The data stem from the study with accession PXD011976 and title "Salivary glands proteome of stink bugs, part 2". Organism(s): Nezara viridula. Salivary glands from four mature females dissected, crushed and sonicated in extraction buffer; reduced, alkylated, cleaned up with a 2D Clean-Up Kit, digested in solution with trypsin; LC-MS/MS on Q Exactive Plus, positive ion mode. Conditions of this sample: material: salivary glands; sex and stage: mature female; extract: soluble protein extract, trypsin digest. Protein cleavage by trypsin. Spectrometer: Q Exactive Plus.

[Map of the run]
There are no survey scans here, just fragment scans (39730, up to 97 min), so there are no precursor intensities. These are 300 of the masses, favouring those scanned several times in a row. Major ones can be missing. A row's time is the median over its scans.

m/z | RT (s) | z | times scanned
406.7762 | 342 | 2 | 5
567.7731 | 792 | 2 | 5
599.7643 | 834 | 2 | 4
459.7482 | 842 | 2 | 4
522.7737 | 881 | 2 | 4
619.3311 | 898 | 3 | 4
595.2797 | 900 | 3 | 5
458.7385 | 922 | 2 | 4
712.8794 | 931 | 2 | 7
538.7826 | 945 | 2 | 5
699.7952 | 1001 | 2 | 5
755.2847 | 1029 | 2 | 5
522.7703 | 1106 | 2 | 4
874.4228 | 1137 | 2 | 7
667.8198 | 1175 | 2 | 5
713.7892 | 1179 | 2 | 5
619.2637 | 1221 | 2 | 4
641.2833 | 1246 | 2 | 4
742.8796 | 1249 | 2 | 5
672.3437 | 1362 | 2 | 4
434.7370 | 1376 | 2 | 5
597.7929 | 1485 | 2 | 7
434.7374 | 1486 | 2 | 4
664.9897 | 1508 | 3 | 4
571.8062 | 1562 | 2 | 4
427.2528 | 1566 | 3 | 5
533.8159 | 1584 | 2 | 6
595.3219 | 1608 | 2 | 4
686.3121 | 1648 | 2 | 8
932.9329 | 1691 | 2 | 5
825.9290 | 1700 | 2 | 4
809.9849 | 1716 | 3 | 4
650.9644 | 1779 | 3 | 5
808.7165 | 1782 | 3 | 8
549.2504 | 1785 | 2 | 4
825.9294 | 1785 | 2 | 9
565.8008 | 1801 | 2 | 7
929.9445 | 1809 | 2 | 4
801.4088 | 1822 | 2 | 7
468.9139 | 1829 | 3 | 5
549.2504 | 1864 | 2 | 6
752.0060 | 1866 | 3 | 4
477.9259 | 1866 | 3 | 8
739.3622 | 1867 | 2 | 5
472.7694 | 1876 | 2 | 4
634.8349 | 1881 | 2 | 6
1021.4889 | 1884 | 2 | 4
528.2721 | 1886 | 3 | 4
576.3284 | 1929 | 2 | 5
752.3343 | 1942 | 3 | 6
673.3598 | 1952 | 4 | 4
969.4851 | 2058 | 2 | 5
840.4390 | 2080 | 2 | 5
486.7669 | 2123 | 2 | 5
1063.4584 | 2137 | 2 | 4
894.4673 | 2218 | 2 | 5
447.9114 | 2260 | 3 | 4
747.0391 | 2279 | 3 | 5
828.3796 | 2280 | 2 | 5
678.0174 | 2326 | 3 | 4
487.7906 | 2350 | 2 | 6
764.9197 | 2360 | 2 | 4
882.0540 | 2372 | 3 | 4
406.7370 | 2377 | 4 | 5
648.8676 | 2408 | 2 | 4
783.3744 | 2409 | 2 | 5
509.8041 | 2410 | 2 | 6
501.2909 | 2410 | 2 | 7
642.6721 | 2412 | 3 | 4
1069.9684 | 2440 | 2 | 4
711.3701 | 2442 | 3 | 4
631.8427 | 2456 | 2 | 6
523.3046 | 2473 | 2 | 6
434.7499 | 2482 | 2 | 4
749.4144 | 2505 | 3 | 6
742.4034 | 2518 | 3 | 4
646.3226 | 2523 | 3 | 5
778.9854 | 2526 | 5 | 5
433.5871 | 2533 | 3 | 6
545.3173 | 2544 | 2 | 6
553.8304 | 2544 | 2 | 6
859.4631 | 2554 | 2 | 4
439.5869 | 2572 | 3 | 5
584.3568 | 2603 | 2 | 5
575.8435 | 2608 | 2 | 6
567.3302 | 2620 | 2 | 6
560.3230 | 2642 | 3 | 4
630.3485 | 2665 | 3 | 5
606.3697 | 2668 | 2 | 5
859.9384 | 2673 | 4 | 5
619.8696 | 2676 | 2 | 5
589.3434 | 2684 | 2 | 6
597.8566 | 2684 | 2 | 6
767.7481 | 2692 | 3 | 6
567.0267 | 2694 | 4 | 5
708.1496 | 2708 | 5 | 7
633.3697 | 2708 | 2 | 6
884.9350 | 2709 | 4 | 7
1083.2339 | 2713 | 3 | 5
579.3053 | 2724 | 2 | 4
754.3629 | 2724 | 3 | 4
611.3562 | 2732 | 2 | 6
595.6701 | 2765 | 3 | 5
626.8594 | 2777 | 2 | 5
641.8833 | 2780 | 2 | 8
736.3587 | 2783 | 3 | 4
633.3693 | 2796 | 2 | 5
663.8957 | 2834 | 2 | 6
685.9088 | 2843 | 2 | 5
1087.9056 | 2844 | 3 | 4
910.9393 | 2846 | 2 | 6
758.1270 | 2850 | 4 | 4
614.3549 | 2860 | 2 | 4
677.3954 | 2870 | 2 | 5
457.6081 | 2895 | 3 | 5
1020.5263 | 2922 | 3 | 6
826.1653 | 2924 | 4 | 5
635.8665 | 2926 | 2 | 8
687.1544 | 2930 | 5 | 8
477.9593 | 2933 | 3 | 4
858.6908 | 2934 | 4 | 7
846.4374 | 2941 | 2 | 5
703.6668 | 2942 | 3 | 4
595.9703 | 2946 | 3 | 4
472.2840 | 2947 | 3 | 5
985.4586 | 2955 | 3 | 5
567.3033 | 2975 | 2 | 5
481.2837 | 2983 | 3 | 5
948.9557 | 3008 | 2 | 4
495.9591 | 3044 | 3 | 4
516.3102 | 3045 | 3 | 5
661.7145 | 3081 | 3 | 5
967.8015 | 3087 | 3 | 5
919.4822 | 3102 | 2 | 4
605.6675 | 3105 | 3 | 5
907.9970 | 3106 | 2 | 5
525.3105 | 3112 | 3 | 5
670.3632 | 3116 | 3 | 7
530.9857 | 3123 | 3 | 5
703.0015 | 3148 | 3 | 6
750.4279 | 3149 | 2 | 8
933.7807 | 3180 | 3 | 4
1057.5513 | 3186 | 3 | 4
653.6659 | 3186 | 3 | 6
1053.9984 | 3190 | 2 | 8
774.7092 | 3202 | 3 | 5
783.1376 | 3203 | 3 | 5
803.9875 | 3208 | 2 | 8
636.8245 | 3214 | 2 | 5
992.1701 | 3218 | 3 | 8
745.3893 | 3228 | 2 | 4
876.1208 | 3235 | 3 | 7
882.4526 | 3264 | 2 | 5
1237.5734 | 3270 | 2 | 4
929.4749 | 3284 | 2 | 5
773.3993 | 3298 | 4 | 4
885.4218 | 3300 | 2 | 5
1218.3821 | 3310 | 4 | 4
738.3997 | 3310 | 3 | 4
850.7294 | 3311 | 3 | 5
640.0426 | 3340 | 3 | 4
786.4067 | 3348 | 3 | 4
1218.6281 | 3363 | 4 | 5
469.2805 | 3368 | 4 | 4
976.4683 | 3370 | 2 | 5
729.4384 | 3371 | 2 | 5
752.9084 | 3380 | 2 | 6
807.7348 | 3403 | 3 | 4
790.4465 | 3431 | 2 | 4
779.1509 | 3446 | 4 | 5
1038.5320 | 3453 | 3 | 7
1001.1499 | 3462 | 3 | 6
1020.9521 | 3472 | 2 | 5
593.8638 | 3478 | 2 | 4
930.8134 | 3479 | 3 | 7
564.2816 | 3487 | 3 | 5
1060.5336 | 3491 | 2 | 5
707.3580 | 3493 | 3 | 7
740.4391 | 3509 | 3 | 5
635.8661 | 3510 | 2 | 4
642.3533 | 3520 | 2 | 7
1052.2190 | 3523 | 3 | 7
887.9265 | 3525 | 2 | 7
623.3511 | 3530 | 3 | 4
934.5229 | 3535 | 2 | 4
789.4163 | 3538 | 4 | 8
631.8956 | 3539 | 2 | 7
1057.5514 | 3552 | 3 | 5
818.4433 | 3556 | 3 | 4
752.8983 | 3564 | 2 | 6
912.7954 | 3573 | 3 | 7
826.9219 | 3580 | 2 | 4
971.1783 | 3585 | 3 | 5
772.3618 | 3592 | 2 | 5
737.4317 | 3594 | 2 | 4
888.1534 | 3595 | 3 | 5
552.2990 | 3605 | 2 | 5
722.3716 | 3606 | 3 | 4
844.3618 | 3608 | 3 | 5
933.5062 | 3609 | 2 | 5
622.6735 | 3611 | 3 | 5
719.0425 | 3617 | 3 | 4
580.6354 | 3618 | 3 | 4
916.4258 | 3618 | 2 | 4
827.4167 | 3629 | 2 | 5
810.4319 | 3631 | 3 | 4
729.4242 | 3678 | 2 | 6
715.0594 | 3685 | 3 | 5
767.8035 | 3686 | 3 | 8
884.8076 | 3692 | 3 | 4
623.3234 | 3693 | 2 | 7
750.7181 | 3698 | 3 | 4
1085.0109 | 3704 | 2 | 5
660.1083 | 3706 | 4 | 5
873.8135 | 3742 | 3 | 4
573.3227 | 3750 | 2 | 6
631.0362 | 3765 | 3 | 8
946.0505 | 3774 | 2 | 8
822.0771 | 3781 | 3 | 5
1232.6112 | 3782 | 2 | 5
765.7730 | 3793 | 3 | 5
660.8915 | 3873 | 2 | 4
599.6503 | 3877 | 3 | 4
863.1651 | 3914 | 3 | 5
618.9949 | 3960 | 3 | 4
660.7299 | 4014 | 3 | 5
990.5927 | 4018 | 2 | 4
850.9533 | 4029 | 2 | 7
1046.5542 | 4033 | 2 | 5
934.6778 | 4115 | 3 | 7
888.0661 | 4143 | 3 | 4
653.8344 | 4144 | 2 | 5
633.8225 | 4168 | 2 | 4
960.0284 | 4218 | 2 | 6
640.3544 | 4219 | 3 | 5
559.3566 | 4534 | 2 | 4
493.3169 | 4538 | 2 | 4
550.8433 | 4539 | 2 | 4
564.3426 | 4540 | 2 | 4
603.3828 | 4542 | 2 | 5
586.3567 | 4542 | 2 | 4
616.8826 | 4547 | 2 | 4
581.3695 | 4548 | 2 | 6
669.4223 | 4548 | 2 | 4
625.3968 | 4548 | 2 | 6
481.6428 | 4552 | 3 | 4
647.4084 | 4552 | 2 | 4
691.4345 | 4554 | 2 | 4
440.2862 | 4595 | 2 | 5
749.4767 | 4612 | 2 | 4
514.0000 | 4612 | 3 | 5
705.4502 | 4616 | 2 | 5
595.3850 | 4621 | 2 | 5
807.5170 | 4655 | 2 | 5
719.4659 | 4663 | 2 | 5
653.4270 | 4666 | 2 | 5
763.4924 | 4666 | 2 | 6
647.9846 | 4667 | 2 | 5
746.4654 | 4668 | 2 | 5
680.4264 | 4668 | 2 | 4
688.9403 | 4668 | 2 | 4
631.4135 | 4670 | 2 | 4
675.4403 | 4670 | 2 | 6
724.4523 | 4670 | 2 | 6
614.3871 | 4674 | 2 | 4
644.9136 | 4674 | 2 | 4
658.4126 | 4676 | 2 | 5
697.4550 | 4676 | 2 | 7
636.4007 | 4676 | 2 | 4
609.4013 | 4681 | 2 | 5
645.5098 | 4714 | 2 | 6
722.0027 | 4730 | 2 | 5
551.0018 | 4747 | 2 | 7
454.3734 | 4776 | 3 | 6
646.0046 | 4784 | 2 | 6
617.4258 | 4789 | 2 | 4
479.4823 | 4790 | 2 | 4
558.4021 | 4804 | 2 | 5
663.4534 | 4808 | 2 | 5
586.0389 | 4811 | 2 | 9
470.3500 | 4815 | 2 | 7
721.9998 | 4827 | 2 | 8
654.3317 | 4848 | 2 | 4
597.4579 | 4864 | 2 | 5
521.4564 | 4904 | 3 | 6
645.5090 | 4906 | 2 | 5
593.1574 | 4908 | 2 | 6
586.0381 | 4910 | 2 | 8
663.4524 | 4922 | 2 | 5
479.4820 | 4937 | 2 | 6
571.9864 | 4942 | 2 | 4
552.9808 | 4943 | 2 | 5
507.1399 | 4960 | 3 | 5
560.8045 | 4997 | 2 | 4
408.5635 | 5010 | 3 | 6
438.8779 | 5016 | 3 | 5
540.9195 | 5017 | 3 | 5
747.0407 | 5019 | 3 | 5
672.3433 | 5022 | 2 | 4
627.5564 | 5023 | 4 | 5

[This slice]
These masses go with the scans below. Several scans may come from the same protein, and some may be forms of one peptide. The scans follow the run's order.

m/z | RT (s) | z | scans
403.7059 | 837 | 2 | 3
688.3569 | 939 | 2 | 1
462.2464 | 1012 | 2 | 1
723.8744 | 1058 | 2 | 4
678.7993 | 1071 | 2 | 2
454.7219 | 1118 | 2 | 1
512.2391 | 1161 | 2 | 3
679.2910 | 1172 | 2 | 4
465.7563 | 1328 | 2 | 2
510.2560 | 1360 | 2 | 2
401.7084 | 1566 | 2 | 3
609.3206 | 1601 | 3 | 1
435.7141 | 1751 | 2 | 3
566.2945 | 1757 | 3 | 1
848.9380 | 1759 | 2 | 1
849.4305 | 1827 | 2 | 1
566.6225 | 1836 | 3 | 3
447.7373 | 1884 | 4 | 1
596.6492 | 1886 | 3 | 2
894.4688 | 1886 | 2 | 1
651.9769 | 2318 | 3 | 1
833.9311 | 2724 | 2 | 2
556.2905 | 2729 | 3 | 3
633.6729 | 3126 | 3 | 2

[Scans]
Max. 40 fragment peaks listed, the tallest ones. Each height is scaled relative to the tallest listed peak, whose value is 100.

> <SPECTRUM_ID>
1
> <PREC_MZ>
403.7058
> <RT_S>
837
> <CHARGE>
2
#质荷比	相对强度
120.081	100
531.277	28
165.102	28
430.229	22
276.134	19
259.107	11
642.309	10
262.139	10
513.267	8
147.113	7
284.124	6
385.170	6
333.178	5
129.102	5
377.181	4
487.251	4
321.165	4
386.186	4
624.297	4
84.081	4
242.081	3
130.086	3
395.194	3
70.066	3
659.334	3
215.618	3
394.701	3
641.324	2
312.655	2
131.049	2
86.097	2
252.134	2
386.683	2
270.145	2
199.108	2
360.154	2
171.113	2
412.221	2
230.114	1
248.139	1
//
Ranking:
1) FQTPADK	99%
What each peak is:
Imm-P	70.066
Imm-K-NH3	84.081
Imm-F	120.081
y1-H2O	129.102
y1-NH3	130.086
y1	147.113
int(TP-CO)	171.113
int(TP)	199.108
y4++	215.618
int(QT)	230.114
a2	248.139
int(TPA-H2O)	252.134
b2-NH3	259.107
y2	262.139
int(TPA)	270.145
b2	276.134
int(PAD)	284.124
y6-H2O++	321.165
y3	333.178
b3-NH3	360.154
b3	377.181
int(TPAD)	385.170
precursor-H2O++	394.701
precursor-NH3++	395.194
y4-H2O	412.221
y4	430.229
y5-H2O	513.267
y5	531.277
y6-H2O	641.324
y6-NH3	642.309
y6	659.334

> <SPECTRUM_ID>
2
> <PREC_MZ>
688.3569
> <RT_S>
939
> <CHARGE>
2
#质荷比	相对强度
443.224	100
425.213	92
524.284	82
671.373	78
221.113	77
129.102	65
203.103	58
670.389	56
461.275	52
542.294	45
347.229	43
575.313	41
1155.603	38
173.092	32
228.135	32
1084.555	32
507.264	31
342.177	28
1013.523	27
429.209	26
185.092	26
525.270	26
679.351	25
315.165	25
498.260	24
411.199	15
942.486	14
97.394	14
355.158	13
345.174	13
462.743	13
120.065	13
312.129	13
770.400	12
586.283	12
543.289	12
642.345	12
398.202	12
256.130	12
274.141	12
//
Ranking:
1) LKEEAAQTAAAATT	99%
What each peak is:
y1	120.065
y2-H2O	203.103
y2	221.113
y3-H2O	274.141
int(TAAA)	315.165
y4-H2O	345.174
b9-H2O++	462.743
b10-H2O++	498.260
b10++	507.264
b6	642.345
precursor-H2O++	679.351
b7	770.400
b9	942.486
b10	1013.523
b11	1084.555
b12	1155.603

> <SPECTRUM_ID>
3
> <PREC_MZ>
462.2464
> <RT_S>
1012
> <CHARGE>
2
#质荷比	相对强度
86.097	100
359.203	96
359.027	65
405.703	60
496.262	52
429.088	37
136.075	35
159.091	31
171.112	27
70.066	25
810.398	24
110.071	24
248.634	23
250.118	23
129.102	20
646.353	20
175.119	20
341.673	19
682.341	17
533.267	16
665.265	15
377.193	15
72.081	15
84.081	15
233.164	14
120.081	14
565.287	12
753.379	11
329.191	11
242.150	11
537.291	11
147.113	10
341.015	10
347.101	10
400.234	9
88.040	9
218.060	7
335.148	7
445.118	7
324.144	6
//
Ranking:
1) IGAWHPSR	99%
What each peak is:
Imm-P	70.066
Imm-L/I	86.097
Imm-H	110.071
Imm-W	159.091
b2	171.112
y1	175.119
b3	242.150
y4++	248.634
int(WH)	324.144
y5++	341.673
y3	359.203
y6++	377.193
y7++	405.703
y4	496.262
a5	537.291
b5	565.287
y5	682.341
y6	753.379
y7	810.398

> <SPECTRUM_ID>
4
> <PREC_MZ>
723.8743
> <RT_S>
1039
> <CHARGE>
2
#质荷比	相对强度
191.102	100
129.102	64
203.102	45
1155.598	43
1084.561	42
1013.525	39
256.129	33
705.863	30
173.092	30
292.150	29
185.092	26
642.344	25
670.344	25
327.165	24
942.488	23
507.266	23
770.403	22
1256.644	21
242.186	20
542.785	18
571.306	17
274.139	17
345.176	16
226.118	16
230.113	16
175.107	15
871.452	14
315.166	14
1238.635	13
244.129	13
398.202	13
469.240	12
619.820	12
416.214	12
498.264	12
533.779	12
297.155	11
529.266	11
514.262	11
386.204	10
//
Relative to scan 2, the neutral mass is about 71.03 Da heavier. Shared peaks include that scan's b6, b7, b9, b10, b10++, b11 and b12. Shifted by that mass: scan 2's y1 to 191.102 (y2 here), y2 to 292.150 (y3 here).
Ranking:
1) LKEEAAQTAAAATTA	99%
What each peak is:
y2-H2O	173.092
int(TT-CO)	175.107
int(TT-H2O)	185.092
y2	191.102
int(TT)	203.102
int(TAA-H2O)	226.118
int(QT)	230.113
b2	242.186
int(TAA)	244.129
y3-H2O	274.139
y3	292.150
int(TAAA)	315.166
y4-H2O	345.176
y5-H2O	416.214
b10-H2O++	498.264
b10++	507.266
b11-H2O++	533.779
b11++	542.785
b5	571.306
b13-H2O++	619.820
b6	642.344
b14-H2O++	670.344
b7	770.403
b8	871.452
b9	942.488
b10	1013.525
b11	1084.561
b12	1155.598
b13-H2O	1238.635
b13	1256.644

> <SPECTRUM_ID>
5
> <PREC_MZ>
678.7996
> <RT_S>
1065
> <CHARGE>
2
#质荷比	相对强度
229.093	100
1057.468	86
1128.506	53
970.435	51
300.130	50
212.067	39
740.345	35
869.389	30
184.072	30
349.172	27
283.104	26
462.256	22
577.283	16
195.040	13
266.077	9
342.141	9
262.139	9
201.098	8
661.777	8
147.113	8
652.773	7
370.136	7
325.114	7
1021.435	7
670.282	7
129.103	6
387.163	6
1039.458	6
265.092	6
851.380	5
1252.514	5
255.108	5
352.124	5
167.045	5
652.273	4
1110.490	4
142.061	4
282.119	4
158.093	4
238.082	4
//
Ranking:
1) NNASTEYDLSDK	99%
What each peak is:
y1-H2O	129.103
y1	147.113
a2	201.098
b2-NH3	212.067
b2	229.093
y2	262.139
b3-H2O	282.119
b3-NH3	283.104
b3	300.130
y3	349.172
b4-NH3	370.136
b4	387.163
y4	462.256
y5	577.283
precursor-NH3++	670.282
y6	740.345
y7-H2O	851.380
y7	869.389
y8	970.435
y9-H2O	1039.458
y9	1057.468
y10-H2O	1110.490
y10	1128.506

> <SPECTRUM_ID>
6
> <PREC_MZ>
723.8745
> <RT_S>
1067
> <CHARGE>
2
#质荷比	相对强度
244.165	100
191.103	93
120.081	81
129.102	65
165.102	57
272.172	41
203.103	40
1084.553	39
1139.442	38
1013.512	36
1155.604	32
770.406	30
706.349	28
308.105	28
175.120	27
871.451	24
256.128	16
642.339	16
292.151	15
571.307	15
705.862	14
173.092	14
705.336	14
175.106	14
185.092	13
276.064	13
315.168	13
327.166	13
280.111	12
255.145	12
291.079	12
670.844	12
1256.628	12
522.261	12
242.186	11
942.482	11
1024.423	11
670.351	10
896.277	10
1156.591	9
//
The same precursor as scan 4 and at about the same time. Shared peaks include scan 4's b8, b9, b10, b11, b12, b13, y2 and y3.
Ranking:
1) LKEEAAQTAAAATTA	99%
What each peak is:
y2-H2O	173.092
y2	191.103
b2	242.186
y3	292.151
int(TAAA)	315.168
b5	571.307
b6	642.339
b14-H2O++	670.351
b14-NH3++	670.844
b7	770.406
b8	871.451
b9	942.482
b10	1013.512
b11	1084.553
b12	1155.604
b13	1256.628

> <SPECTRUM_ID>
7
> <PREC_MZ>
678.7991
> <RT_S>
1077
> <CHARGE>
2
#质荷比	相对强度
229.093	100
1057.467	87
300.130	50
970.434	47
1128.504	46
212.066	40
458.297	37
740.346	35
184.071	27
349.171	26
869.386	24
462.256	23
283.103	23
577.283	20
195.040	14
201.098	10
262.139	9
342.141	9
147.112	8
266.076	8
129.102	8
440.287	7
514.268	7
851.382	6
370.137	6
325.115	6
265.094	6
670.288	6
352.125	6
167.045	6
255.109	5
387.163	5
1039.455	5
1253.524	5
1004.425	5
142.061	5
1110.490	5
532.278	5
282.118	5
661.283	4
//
The same precursor as scan 5 and at about the same time. Recurring here: scan 5's y3, y4, y5, y6, y7, y8, y9 and y10.
Ranking:
1) NNASTEYDLSDK	99%
What each peak is:
y1-H2O	129.102
y1	147.112
a2	201.098
b2-NH3	212.066
b2	229.093
y2	262.139
b3-H2O	282.118
b3-NH3	283.103
b3	300.130
y3	349.171
b4-NH3	370.137
b4	387.163
y4	462.256
y5	577.283
precursor-NH3++	670.288
y6	740.346
y7-H2O	851.382
y7	869.386
y8	970.434
y9-H2O	1039.455
y9	1057.467
y10-H2O	1110.490
y10	1128.504

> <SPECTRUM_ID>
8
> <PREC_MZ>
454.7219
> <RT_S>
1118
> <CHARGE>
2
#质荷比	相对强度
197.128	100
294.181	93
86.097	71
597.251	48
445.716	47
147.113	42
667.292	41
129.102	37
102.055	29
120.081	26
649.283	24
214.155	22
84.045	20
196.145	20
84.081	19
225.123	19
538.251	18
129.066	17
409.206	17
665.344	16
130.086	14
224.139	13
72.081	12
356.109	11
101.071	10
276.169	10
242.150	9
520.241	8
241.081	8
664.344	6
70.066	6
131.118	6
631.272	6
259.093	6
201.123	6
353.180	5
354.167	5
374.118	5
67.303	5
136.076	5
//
Ranking:
1) QIEEDFK	99%
What each peak is:
Imm-E-H2O	84.045
Imm-K-NH3	84.081
Imm-L/I	86.097
a1	101.071
Imm-E	102.055
Imm-F	120.081
y1-H2O	129.102
y1-NH3	130.086
y1	147.113
a2	214.155
b2-H2O	224.139
b2-NH3	225.123
int(EE-H2O)	241.081
b2	242.150
int(EE)	259.093
y2-H2O	276.169
y2	294.181
b3-H2O	353.180
b3-NH3	354.167
int(EED-H2O)	356.109
int(EED)	374.118
y3	409.206
precursor-H2O++	445.716
y4-H2O	520.241
y4	538.251
b5-H2O	597.251
y5-H2O	649.283
y5	667.292

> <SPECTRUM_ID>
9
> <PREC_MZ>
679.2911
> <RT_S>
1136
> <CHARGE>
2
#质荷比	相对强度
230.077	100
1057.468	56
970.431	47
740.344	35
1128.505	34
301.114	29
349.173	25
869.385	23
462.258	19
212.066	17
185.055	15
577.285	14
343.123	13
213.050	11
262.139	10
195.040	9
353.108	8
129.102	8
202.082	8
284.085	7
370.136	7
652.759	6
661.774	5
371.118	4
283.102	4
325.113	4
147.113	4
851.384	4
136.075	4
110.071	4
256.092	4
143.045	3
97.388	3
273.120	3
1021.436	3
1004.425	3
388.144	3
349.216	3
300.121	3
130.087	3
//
Relative to scan 5, this peptide measures about 0.98 Da heavier. Recurring here: that scan's y3, y4, y5, y6, y7, y8, y9 and y10. Shifted by that mass: scan 5's b2 to 230.077, b3 to 301.114, b4 to 388.144.
Ranking:
1) N[Deamidated]NASTEYDLSDK	55%
2) NN[Deamidated]ASTEYDLSDK	40%
The peaks do not settle the modification site.
What each peak is (best match):
y1-H2O	129.102
y1-NH3	130.087
Imm-Y	136.075
y1	147.113
a2	202.082
b2-H2O	212.066
b2-NH3	213.050
b2	230.077
y2	262.139
a3	273.120
b3-H2O	283.102
b3-NH3	284.085
b3	301.114
y3	349.173
b4-H2O	370.136
b4-NH3	371.118
b4	388.144
y4	462.258
y5	577.285
y6	740.344
y7-H2O	851.384
y7	869.385
y8	970.431
y9	1057.468
y10	1128.505

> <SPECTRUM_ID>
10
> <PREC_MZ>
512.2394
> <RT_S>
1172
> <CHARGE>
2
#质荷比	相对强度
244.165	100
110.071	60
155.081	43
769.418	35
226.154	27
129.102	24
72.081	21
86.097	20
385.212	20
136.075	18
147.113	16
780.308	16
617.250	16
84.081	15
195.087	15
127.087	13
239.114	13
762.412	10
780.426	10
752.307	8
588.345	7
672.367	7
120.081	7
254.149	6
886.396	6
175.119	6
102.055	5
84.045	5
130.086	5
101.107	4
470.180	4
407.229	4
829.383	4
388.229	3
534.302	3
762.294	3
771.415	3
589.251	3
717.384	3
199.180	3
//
Ranking:
1) HGSMGFYPK	99%
What each peak is:
Imm-K-NH3	84.081
Imm-K	101.107
Imm-H	110.071
Imm-F	120.081
y1-H2O	129.102
y1-NH3	130.086
Imm-Y	136.075
y1	147.113
b2	195.087
y2-H2O	226.154
y2	244.165
y3	407.229
b5	470.180
a6	589.251
b6	617.250
b7-H2O	762.294
b7	780.308
y7	829.383
y8	886.396

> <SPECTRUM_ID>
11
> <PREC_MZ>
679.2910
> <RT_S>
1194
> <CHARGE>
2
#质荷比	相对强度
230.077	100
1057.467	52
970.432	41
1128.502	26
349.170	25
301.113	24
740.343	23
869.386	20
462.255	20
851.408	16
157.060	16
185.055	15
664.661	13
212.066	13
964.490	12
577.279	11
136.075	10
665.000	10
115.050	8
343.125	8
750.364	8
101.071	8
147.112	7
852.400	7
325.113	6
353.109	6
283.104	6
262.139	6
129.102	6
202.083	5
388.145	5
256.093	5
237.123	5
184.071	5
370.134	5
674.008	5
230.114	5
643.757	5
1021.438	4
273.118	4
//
Compared with scan 5, this peptide measures about 0.98 Da heavier. Shared peaks include scan 5's y3, y4, y5, y6, y7, y8, y9 and y10. Shifted by that mass: that scan's b2 to 230.077, b3 to 301.113, b4 to 388.145.
Ranking:
1) N[Deamidated]NASTEYDLSDK	50%
2) NN[Deamidated]ASTEYDLSDK	45%
The peaks do not settle the modification site.
What each peak is (best match):
y1-H2O	129.102
Imm-Y	136.075
y1	147.112
a2	202.083
b2-H2O	212.066
b2	230.077
y2	262.139
a3	273.118
b3-H2O	283.104
b3	301.113
y3	349.170
b4-H2O	370.134
b4	388.145
y4	462.255
y5	577.279
y6	740.343
y7	869.386
y8	970.432
y9	1057.467
y10	1128.502

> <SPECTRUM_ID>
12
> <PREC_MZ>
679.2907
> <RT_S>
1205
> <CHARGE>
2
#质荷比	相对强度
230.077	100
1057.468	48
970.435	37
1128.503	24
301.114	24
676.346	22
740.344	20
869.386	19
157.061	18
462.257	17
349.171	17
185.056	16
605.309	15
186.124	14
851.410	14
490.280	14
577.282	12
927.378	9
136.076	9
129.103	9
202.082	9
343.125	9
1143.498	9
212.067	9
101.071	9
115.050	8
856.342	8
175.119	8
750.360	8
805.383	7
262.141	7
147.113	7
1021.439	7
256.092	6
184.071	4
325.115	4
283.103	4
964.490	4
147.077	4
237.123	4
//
Compared with scan 5, this peptide measures about 0.98 Da heavier. Shared peaks include that scan's y3, y4, y5, y6, y7, y8, y9 and y10. Shifted by that mass: that scan's b2 to 230.077, b3 to 301.114.
Ranking:
1) NN[Deamidated]ASTEYDLSDK	60%
2) N[Deamidated]NASTEYDLSDK	35%
The peaks do not settle the modification site.
What each peak is (best match):
y1-H2O	129.103
Imm-Y	136.076
y1	147.113
a2	202.082
b2-H2O	212.067
b2	230.077
y2	262.141
b3-H2O	283.103
b3	301.114
y3	349.171
y4	462.257
y5	577.282
y6	740.344
y7	869.386
y8	970.435
y9	1057.468
y10	1128.503

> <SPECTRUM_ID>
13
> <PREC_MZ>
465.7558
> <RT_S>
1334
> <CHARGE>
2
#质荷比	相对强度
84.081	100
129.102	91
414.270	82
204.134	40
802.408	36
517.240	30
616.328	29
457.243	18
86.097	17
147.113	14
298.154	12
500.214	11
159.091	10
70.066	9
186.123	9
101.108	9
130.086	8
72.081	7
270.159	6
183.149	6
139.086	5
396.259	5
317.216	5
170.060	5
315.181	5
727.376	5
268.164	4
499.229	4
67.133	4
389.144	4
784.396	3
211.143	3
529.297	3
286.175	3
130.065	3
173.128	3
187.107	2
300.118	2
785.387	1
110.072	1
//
Ranking:
1) KWSDPLGK	99%
What each peak is:
Imm-P	70.066
Imm-K-NH3	84.081
Imm-L/I	86.097
a1	101.108
y1-H2O	129.102
y1-NH3	130.086
y1	147.113
Imm-W	159.091
int(PL-CO)	183.149
y2-H2O	186.123
y2-NH3	187.107
y2	204.134
int(PL)	211.143
int(PLG)	268.164
b2-NH3	298.154
int(SDP)	300.118
b2	315.181
y3	317.216
int(WSD)	389.144
y4-H2O	396.259
y4	414.270
precursor-NH3++	457.243
b4-H2O	499.229
b4-NH3	500.214
b4	517.240
y5	529.297
y6	616.328
b6	727.376
b7	784.396
y7-NH3	785.387
y7	802.408

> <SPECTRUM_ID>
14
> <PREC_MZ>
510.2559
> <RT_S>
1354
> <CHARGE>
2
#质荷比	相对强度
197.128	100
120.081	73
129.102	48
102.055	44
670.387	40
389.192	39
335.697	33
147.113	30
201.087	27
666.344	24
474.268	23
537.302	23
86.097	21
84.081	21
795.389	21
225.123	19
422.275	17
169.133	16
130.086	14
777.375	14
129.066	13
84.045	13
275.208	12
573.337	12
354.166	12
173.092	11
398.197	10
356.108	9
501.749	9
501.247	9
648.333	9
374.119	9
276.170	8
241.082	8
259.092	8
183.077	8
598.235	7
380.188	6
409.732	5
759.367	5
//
Ranking:
1) [Gln->pyro-Glu]-QIEEDFKK	99%
What each peak is:
a1	84.045
Imm-K-NH3	84.081
Imm-L/I	86.097
Imm-E	102.055
Imm-F	120.081
y1-H2O	129.102
y1-NH3	130.086
y1	147.113
a2	197.128
b2	225.123
int(EE-H2O)	241.082
int(EE)	259.092
y2	275.208
int(FK)	276.170
b3	354.166
int(EED-H2O)	356.108
int(EED)	374.119
y6-H2O++	389.192
y6++	398.197
y3	422.275
precursor-H2O++	501.247
precursor-H2O++ isotope	501.749
y4	537.302
b5	598.235
y5-H2O	648.333
y5	666.344
y6-H2O	777.375
y6	795.389

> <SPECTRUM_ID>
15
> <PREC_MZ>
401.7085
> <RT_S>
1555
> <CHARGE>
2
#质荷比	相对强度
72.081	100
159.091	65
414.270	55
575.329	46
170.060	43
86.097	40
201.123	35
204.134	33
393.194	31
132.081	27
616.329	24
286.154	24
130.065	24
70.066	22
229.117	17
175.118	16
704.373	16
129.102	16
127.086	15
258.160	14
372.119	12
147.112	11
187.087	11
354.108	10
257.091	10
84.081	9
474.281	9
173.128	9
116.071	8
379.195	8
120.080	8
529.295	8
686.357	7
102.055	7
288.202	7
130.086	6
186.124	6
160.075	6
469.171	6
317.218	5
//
Against scan 13, the neutral mass is about 128.09 Da lighter. The peaks in common include that scan's y1, y2, y3, y4, y5 and y6.
Ranking:
1) WSDPLGK	99%
What each peak is:
Imm-P	70.066
Imm-K-NH3	84.081
Imm-L/I	86.097
y1-H2O	129.102
y1-NH3	130.086
y1	147.112
Imm-W	159.091
y2-H2O	186.124
y2	204.134
y3	317.218
precursor-NH3++	393.194
y4	414.270
y5	529.295
y6	616.329

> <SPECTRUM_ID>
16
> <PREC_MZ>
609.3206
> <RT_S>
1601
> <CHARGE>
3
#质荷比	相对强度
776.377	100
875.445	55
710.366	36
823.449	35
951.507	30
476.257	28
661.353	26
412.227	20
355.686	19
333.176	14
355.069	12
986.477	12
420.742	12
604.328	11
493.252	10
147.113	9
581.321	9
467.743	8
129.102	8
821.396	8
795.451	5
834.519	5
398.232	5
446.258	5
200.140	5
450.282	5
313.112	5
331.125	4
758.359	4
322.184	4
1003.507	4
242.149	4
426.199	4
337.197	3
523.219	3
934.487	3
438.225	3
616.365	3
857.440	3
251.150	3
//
Ranking:
1) KAHIMEIQVN[Deamidated]GGTIADK	99%
What each peak is:
y1-H2O	129.102
y1	147.113
b2	200.140
int(IQ)	242.149
int(HI)	251.150
int(AHI)	322.184
int(N[Deamidated]GGT)	331.125
y3	333.176
b3	337.197
b6++	355.686
b7++	412.227
y9++	438.225
y4	446.258
b4	450.282
b8-NH3++	467.743
b8++	476.257
y10-H2O++	493.252
b5	581.321
y6	604.328
y7	661.353
b6	710.366
y8	776.377
a7	795.451
b7	823.449
y9-H2O	857.440
y9	875.445
b8-NH3	934.487
b8	951.507
y10-NH3	986.477
y10	1003.507

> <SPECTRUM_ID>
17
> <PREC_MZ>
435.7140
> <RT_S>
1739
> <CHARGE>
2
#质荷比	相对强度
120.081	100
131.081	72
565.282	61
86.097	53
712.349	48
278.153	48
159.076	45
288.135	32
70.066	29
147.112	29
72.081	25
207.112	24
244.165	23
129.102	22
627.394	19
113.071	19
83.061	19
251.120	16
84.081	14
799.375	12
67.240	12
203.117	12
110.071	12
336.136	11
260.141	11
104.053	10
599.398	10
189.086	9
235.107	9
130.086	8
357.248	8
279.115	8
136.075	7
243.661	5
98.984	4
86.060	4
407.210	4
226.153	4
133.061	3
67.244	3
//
Ranking:
1) ASFMGVMK	99%
What each peak is:
Imm-V	72.081
Imm-K-NH3	84.081
Imm-M	104.053
Imm-F	120.081
y1-H2O	129.102
y1-NH3	130.086
a2	131.081
y1	147.112
b2	159.076
int(SF-CO)	207.112
int(SF)	235.107
int(FM-CO)	251.120
y2-H2O	260.141
y2	278.153
int(FM)	279.115
b3-H2O	288.135
int(FMG)	336.136
y5	565.282
y6	712.349
y7	799.375

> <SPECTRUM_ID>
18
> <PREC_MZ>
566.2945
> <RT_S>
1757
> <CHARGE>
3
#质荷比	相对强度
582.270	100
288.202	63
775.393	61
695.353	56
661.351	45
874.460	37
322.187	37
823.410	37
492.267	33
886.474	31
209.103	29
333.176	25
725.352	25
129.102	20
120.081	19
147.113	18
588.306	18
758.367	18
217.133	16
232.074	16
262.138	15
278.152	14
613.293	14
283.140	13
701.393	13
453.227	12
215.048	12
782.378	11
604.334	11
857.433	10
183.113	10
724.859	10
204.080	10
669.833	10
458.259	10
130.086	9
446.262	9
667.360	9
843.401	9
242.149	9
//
Relative to scan 16, this peptide measures about 129.08 Da lighter. The peaks in common include that scan's y1, y3, y4, y6 and y7.
Ranking:
1) AHIMEIQVNGGTIADK	99%
What each peak is:
y1-H2O	129.102
y1-NH3	130.086
y1	147.113
b2	209.103
int(IQ)	242.149
y2	262.138
b3	322.187
y3	333.176
y4	446.262
b4	453.227
b5	582.270
y6	604.334
y7	661.351
a6	667.360
b6	695.353
y8-NH3	758.367
y8	775.393
b7	823.410
y9-NH3	857.433
y9	874.460
Likely also present: FPGQLNADLR [z=2] - y2 288.202, y5 588.306, y6 701.393, b8 843.401, y8 886.474

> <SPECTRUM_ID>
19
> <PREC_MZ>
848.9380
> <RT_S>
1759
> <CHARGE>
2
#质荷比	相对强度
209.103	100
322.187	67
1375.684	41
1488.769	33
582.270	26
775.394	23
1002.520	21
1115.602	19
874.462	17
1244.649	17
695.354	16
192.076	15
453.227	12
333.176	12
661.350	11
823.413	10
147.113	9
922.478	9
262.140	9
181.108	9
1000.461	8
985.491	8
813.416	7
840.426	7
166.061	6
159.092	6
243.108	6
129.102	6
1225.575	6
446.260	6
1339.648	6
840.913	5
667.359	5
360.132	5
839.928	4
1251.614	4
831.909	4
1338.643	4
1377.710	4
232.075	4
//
Same neutral mass as scan 18, at another charge and at about the same time. Shared peaks include that scan's b7, y1, y2, y3, y4, y7, y8 and y9.
Ranking:
1) AHIMEIQVNGGTIADK	99%
What each peak is:
y1-H2O	129.102
y1	147.113
a2	181.108
b2	209.103
y2	262.140
b3	322.187
y3	333.176
y4	446.260
b4	453.227
b5	582.270
y7	661.350
a6	667.359
b6	695.354
y8	775.394
y15++	813.416
b7	823.413
precursor-H2O++	839.928
precursor-NH3++	840.426
y9	874.462
b8	922.478
y10-NH3	985.491
y10	1002.520
y11	1115.602
y12	1244.649
b12	1251.614
y13	1375.684
y14	1488.769

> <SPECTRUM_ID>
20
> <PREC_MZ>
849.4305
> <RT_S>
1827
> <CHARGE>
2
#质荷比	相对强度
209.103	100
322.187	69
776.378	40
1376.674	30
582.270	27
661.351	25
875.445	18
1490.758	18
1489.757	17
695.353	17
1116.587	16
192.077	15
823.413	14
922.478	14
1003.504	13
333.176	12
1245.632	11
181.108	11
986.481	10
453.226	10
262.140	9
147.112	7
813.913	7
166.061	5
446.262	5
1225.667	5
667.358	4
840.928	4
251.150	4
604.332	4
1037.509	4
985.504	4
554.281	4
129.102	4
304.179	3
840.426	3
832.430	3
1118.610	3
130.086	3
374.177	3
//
Compared with scan 18, this peptide measures about 0.98 Da heavier. The peaks in common include scan 18's b6, b7, y1, y2, y3, y4, y6 and y7. Moved by the same mass: that scan's y8 to 776.378, y9 to 875.445.
Ranking:
1) AHIMEIQVN[Deamidated]GGTIADK	99%
What each peak is:
y1-H2O	129.102
y1-NH3	130.086
y1	147.112
a2	181.108
b2	209.103
int(HI)	251.150
y2	262.140
b3-H2O	304.179
b3	322.187
y3	333.176
y4	446.262
b4	453.226
b5	582.270
y6	604.332
y7	661.351
a6	667.358
b6	695.353
y8	776.378
y15++	813.913
b7	823.413
precursor-H2O++	840.426
precursor-H2O++ isotope	840.928
y9	875.445
b8	922.478
y10-NH3	986.481
y10	1003.504
b9	1037.509
y11	1116.587
y12	1245.632
y13	1376.674
y14	1489.757
y14 isotope	1490.758

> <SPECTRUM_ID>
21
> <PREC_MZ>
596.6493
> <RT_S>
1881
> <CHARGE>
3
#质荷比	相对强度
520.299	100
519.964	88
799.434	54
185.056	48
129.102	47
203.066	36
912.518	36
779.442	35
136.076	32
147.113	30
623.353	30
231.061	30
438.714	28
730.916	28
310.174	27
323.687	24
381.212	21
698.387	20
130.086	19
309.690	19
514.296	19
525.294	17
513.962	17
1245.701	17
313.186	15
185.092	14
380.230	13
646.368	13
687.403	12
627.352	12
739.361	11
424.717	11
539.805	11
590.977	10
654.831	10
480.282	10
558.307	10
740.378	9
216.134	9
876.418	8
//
Ranking:
1) DDPSKPVHLTAFVAYK	99%
What each peak is:
y1-H2O	129.102
y1-NH3	130.086
Imm-Y	136.076
y1	147.113
int(PS)	185.092
a2	203.066
int(SK)	216.134
b2	231.061
y2	310.174
int(PSK)	313.186
y3	381.212
b8++	438.714
y4	480.282
y14+++	519.964
y14+++ isotope	520.299
y9++	525.294
y15+++	558.307
precursor-NH3+++	590.977
y11++	623.353
y5	627.352
int(PSKPVH)	646.368
b12++	654.831
y12++	687.403
y6	698.387
y13++	730.916
b7	739.361
y14++	779.442
y7	799.434
b8	876.418
y8	912.518
y11	1245.701

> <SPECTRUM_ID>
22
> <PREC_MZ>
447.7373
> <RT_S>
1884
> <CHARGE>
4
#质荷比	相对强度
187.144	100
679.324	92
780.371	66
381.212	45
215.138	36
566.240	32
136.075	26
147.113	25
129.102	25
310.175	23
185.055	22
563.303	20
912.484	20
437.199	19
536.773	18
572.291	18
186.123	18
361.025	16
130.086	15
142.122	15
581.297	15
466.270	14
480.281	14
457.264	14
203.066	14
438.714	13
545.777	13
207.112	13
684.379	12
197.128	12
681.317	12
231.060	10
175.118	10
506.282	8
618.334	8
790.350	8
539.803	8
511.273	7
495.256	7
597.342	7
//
Same neutral mass as scan 21, at another charge and at about the same time. Shared peaks include that scan's b2, b8++, y1, y2, y3 and y4.
Ranking:
1) DDPSKPVHLTAFVAYK	99%
What each peak is:
y1-H2O	129.102
y1-NH3	130.086
Imm-Y	136.075
y1	147.113
a2	203.066
b2	231.060
y2	310.175
y3	381.212
b8++	438.714
y4	480.281
b9++	495.256
b10-H2O++	536.773
b10++	545.777
b11-H2O++	572.291
b11++	581.297

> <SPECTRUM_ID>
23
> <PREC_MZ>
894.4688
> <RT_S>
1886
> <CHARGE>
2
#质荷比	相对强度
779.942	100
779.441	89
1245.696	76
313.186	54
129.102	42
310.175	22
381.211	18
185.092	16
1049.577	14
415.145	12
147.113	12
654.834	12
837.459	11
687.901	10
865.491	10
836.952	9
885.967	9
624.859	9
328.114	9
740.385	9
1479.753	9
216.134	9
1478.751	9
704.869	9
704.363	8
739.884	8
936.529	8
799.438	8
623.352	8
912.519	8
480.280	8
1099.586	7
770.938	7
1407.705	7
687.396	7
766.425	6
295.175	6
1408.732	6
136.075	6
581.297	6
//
Same neutral mass as scan 22, at another charge and at about the same time. Recurring here: scan 22's b11++, y1, y2, y3 and y4.
Ranking:
1) DDPSKPVHLTAFVAYK	99%
What each peak is:
y1-H2O	129.102
Imm-Y	136.075
y1	147.113
int(PS)	185.092
int(SK)	216.134
int(PSK-H2O)	295.175
y2	310.175
int(PSK)	313.186
b3	328.114
y3	381.211
b4	415.145
y4	480.280
b11++	581.297
y11++	623.352
b12++	654.834
y12++	687.396
y12++ isotope	687.901
b13++	704.363
b13++ isotope	704.869
b14++	739.884
b14++ isotope	740.385
y14++	779.441
y14++ isotope	779.942
y7	799.438
y15++	836.952
y15++ isotope	837.459
y8	912.519
y9	1049.577
y11	1245.696
b14	1478.751
b14 isotope	1479.753

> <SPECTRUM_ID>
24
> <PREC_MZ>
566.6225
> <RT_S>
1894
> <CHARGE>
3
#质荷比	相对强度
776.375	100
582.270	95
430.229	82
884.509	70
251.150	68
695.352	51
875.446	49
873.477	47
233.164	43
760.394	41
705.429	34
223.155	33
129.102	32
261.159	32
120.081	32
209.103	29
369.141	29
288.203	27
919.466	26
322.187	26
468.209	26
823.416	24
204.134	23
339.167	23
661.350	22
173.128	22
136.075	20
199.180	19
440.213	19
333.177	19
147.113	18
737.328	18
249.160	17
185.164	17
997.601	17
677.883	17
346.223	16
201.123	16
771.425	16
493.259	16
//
Same neutral mass as scan 20, at another charge. Recurring here: scan 20's b5, b6, b7, y1, y3, y7, y8 and y9.
Ranking:
1) AHIMEIQVN[Deamidated]GGTIADK	99%
What each peak is:
y1-H2O	129.102
y1	147.113
b2	209.103
b3	322.187
y3	333.177
b5	582.270
y7	661.350
b6	695.352
y8	776.375
b7	823.416
y9	875.446

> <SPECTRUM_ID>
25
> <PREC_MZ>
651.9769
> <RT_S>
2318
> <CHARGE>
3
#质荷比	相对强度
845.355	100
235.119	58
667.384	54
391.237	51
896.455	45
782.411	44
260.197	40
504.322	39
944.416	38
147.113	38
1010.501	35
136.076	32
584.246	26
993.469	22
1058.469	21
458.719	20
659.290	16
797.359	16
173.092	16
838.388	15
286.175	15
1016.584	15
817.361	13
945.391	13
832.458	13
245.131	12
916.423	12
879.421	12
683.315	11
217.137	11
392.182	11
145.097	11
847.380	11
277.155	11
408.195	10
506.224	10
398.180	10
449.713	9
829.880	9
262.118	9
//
Ranking:
1) GGFPHYGEVNNDYLMIK	99%
What each peak is:
Imm-Y	136.076
y1	147.113
int(LM-CO)	217.137
int(PH)	235.119
int(LM)	245.131
y2	260.197
b3	262.118
int(YL)	277.155
y3	391.237
int(DYL)	392.182
int(PHY)	398.180
int(YLM)	408.195
y4	504.322
int(NDYL)	506.224
int(PHYGE)	584.246
b6	659.290
y5	667.384
int(PHYGEV)	683.315
y6	782.411
a8	817.361
y14-NH3++	838.388
b8	845.355
y7-NH3	879.421
y7	896.455
y8-NH3	993.469
y8	1010.501
b10	1058.469

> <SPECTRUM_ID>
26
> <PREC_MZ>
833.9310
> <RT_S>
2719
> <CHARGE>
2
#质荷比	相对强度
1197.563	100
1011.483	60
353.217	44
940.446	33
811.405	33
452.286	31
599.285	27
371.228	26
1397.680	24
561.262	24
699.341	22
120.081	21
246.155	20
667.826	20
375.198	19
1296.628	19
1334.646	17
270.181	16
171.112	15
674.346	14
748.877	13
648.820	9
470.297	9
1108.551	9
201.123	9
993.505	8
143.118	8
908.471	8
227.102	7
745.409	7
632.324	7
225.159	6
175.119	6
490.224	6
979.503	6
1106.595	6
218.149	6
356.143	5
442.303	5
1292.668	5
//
Ranking:
1) GLVTVWAEHIADEAR	99%
What each peak is:
a2	143.118
b2	171.112
y1	175.119
int(VT)	201.123
y2	246.155
b3	270.181
b4-H2O	353.217
b4	371.228
y3	375.198
a5	442.303
b5-H2O	452.286
b5	470.297
y4	490.224
y5	561.262
y10++	599.285
y11++	648.820
y6	674.346
y12++	699.341
y13++	748.877
y7	811.405
y8	940.446
b9	993.505
y9	1011.483
b10	1106.595
y10	1197.563
b12	1292.668
y11	1296.628
y12	1397.680
Likely also present: DAFPEEAYIADLDAK [z=2] - y2 218.149, y6 632.324, y7 745.409, y8 908.471, y9 979.503, y10 1108.551, y12 1334.646

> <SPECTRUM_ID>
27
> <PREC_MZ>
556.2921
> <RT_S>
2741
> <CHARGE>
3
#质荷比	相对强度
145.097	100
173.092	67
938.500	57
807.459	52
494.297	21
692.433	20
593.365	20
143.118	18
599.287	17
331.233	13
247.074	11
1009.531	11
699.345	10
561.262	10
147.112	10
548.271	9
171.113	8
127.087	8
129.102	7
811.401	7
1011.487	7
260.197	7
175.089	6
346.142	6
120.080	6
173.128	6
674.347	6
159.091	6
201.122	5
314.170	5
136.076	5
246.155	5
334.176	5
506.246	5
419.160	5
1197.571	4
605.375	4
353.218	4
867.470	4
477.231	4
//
The same neutral mass as scan 26, at another charge and at about the same time. Recurring here: that scan's y2, y5, y6, y7, y9, y10, y10++ and y12++.
Ranking:
1) GLVTVWAEHIADEAR	99%
What each peak is:
a2	143.118
Imm-W	159.091
b2	171.113
y2	246.155
b4-H2O	353.218
y9++	506.246
y5	561.262
y10++	599.287
y6	674.347
y12++	699.345
y7	811.401
y9	1011.487
y10	1197.571

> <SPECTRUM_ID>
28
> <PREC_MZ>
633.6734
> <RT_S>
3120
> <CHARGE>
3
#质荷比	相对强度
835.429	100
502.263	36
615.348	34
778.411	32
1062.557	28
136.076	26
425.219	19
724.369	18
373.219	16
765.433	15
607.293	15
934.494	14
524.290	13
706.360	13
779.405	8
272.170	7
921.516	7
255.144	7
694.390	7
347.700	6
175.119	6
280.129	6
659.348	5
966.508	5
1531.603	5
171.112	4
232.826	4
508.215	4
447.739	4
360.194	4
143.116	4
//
Ranking:
1) EAPPMVVIGAVGYIETPR	99%
What each peak is:
Imm-Y	136.076
int(IG-CO)	143.116
int(IG)	171.112
y1	175.119
y2-NH3	255.144
y2	272.170
b3-H2O	280.129
y3	373.219
int(PPMV)	425.219
y4	502.263
b5-H2O	508.215
int(PPMVV)	524.290
b6-H2O	607.293
y5	615.348
b7-H2O	706.360
b7	724.369
y6	778.411
y7	835.429
y8	934.494
y10	1062.557

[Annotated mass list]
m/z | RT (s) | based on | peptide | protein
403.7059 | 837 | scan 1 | FQTPADK | 60S ribosomal protein L3 (A0A9P0E530)
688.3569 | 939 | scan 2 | LKEEAAQTAAAATT | 60S ribosomal protein L3 (A0A9P0E530)
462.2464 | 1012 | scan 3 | IGAWHPSR | 60S ribosomal protein L3 (A0A9P0E530)
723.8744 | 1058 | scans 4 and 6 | LKEEAAQTAAAATTA | 60S ribosomal protein L3 (A0A9P0E530)
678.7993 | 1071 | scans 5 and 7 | NNASTEYDLSDK | 60S ribosomal protein L3 (A0A9P0E530)
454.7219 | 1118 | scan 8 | QIEEDFK | 60S ribosomal protein L3 (A0A9P0E530)
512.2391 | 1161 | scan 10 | HGSMGFYPK | 60S ribosomal protein L3 (A0A9P0E530)
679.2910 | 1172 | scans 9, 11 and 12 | NN[Deamidated]ASTEYDLSDK (site uncertain) | 60S ribosomal protein L3 (A0A9P0E530)
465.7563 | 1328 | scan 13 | KWSDPLGK | 60S ribosomal protein L3 (A0A9P0E530)
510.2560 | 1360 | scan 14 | [Gln->pyro-Glu]-QIEEDFKK | 60S ribosomal protein L3 (A0A9P0E530)
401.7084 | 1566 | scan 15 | WSDPLGK | 60S ribosomal protein L3 (A0A9P0E530)
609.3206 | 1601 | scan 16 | KAHIMEIQVN[Deamidated]GGTIADK | 60S ribosomal protein L3 (A0A9P0E530)
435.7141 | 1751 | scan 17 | ASFMGVMK | 60S ribosomal protein L3 (A0A9P0E530)
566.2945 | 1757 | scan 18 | AHIMEIQVNGGTIADK | 60S ribosomal protein L3 (A0A9P0E530)
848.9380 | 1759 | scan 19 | AHIMEIQVNGGTIADK | 60S ribosomal protein L3 (A0A9P0E530)
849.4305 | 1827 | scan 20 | AHIMEIQVN[Deamidated]GGTIADK | 60S ribosomal protein L3 (A0A9P0E530)
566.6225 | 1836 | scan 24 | AHIMEIQVN[Deamidated]GGTIADK | 60S ribosomal protein L3 (A0A9P0E530)
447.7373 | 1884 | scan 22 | DDPSKPVHLTAFVAYK | 60S ribosomal protein L3 (A0A9P0E530)
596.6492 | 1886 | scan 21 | DDPSKPVHLTAFVAYK | 60S ribosomal protein L3 (A0A9P0E530)
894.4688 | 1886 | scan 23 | DDPSKPVHLTAFVAYK | 60S ribosomal protein L3 (A0A9P0E530)
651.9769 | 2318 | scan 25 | GGFPHYGEVNNDYLMIK | 60S ribosomal protein L3 (A0A9P0E530)
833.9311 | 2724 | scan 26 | GLVTVWAEHIADEAR | 60S ribosomal protein L3 (A0A9P0E530)
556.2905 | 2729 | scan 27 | GLVTVWAEHIADEAR | 60S ribosomal protein L3 (A0A9P0E530)
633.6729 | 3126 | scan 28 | EAPPMVVIGAVGYIETPR | 60S ribosomal protein L3 (A0A9P0E530)

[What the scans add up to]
- Scans 1, 2, 3, 4, 5, 6, 7, 8, 9, 10, 11, 12, 13, 14, 15, 16, 17, 18, 19, 20, 21, 22, 23, 24, 25, 26, 27 and 28: 17 peptides of 60S ribosomal protein L3 (NEZAVI_LOCUS2120, A0A9P0E530). These scans cover residues 11-19, 35-50, 80-97, 101-115, 136-143, 145-152, 177-193, 254-261, 301-312, 318-334, 379-393 and 397-411 of its 411 residues.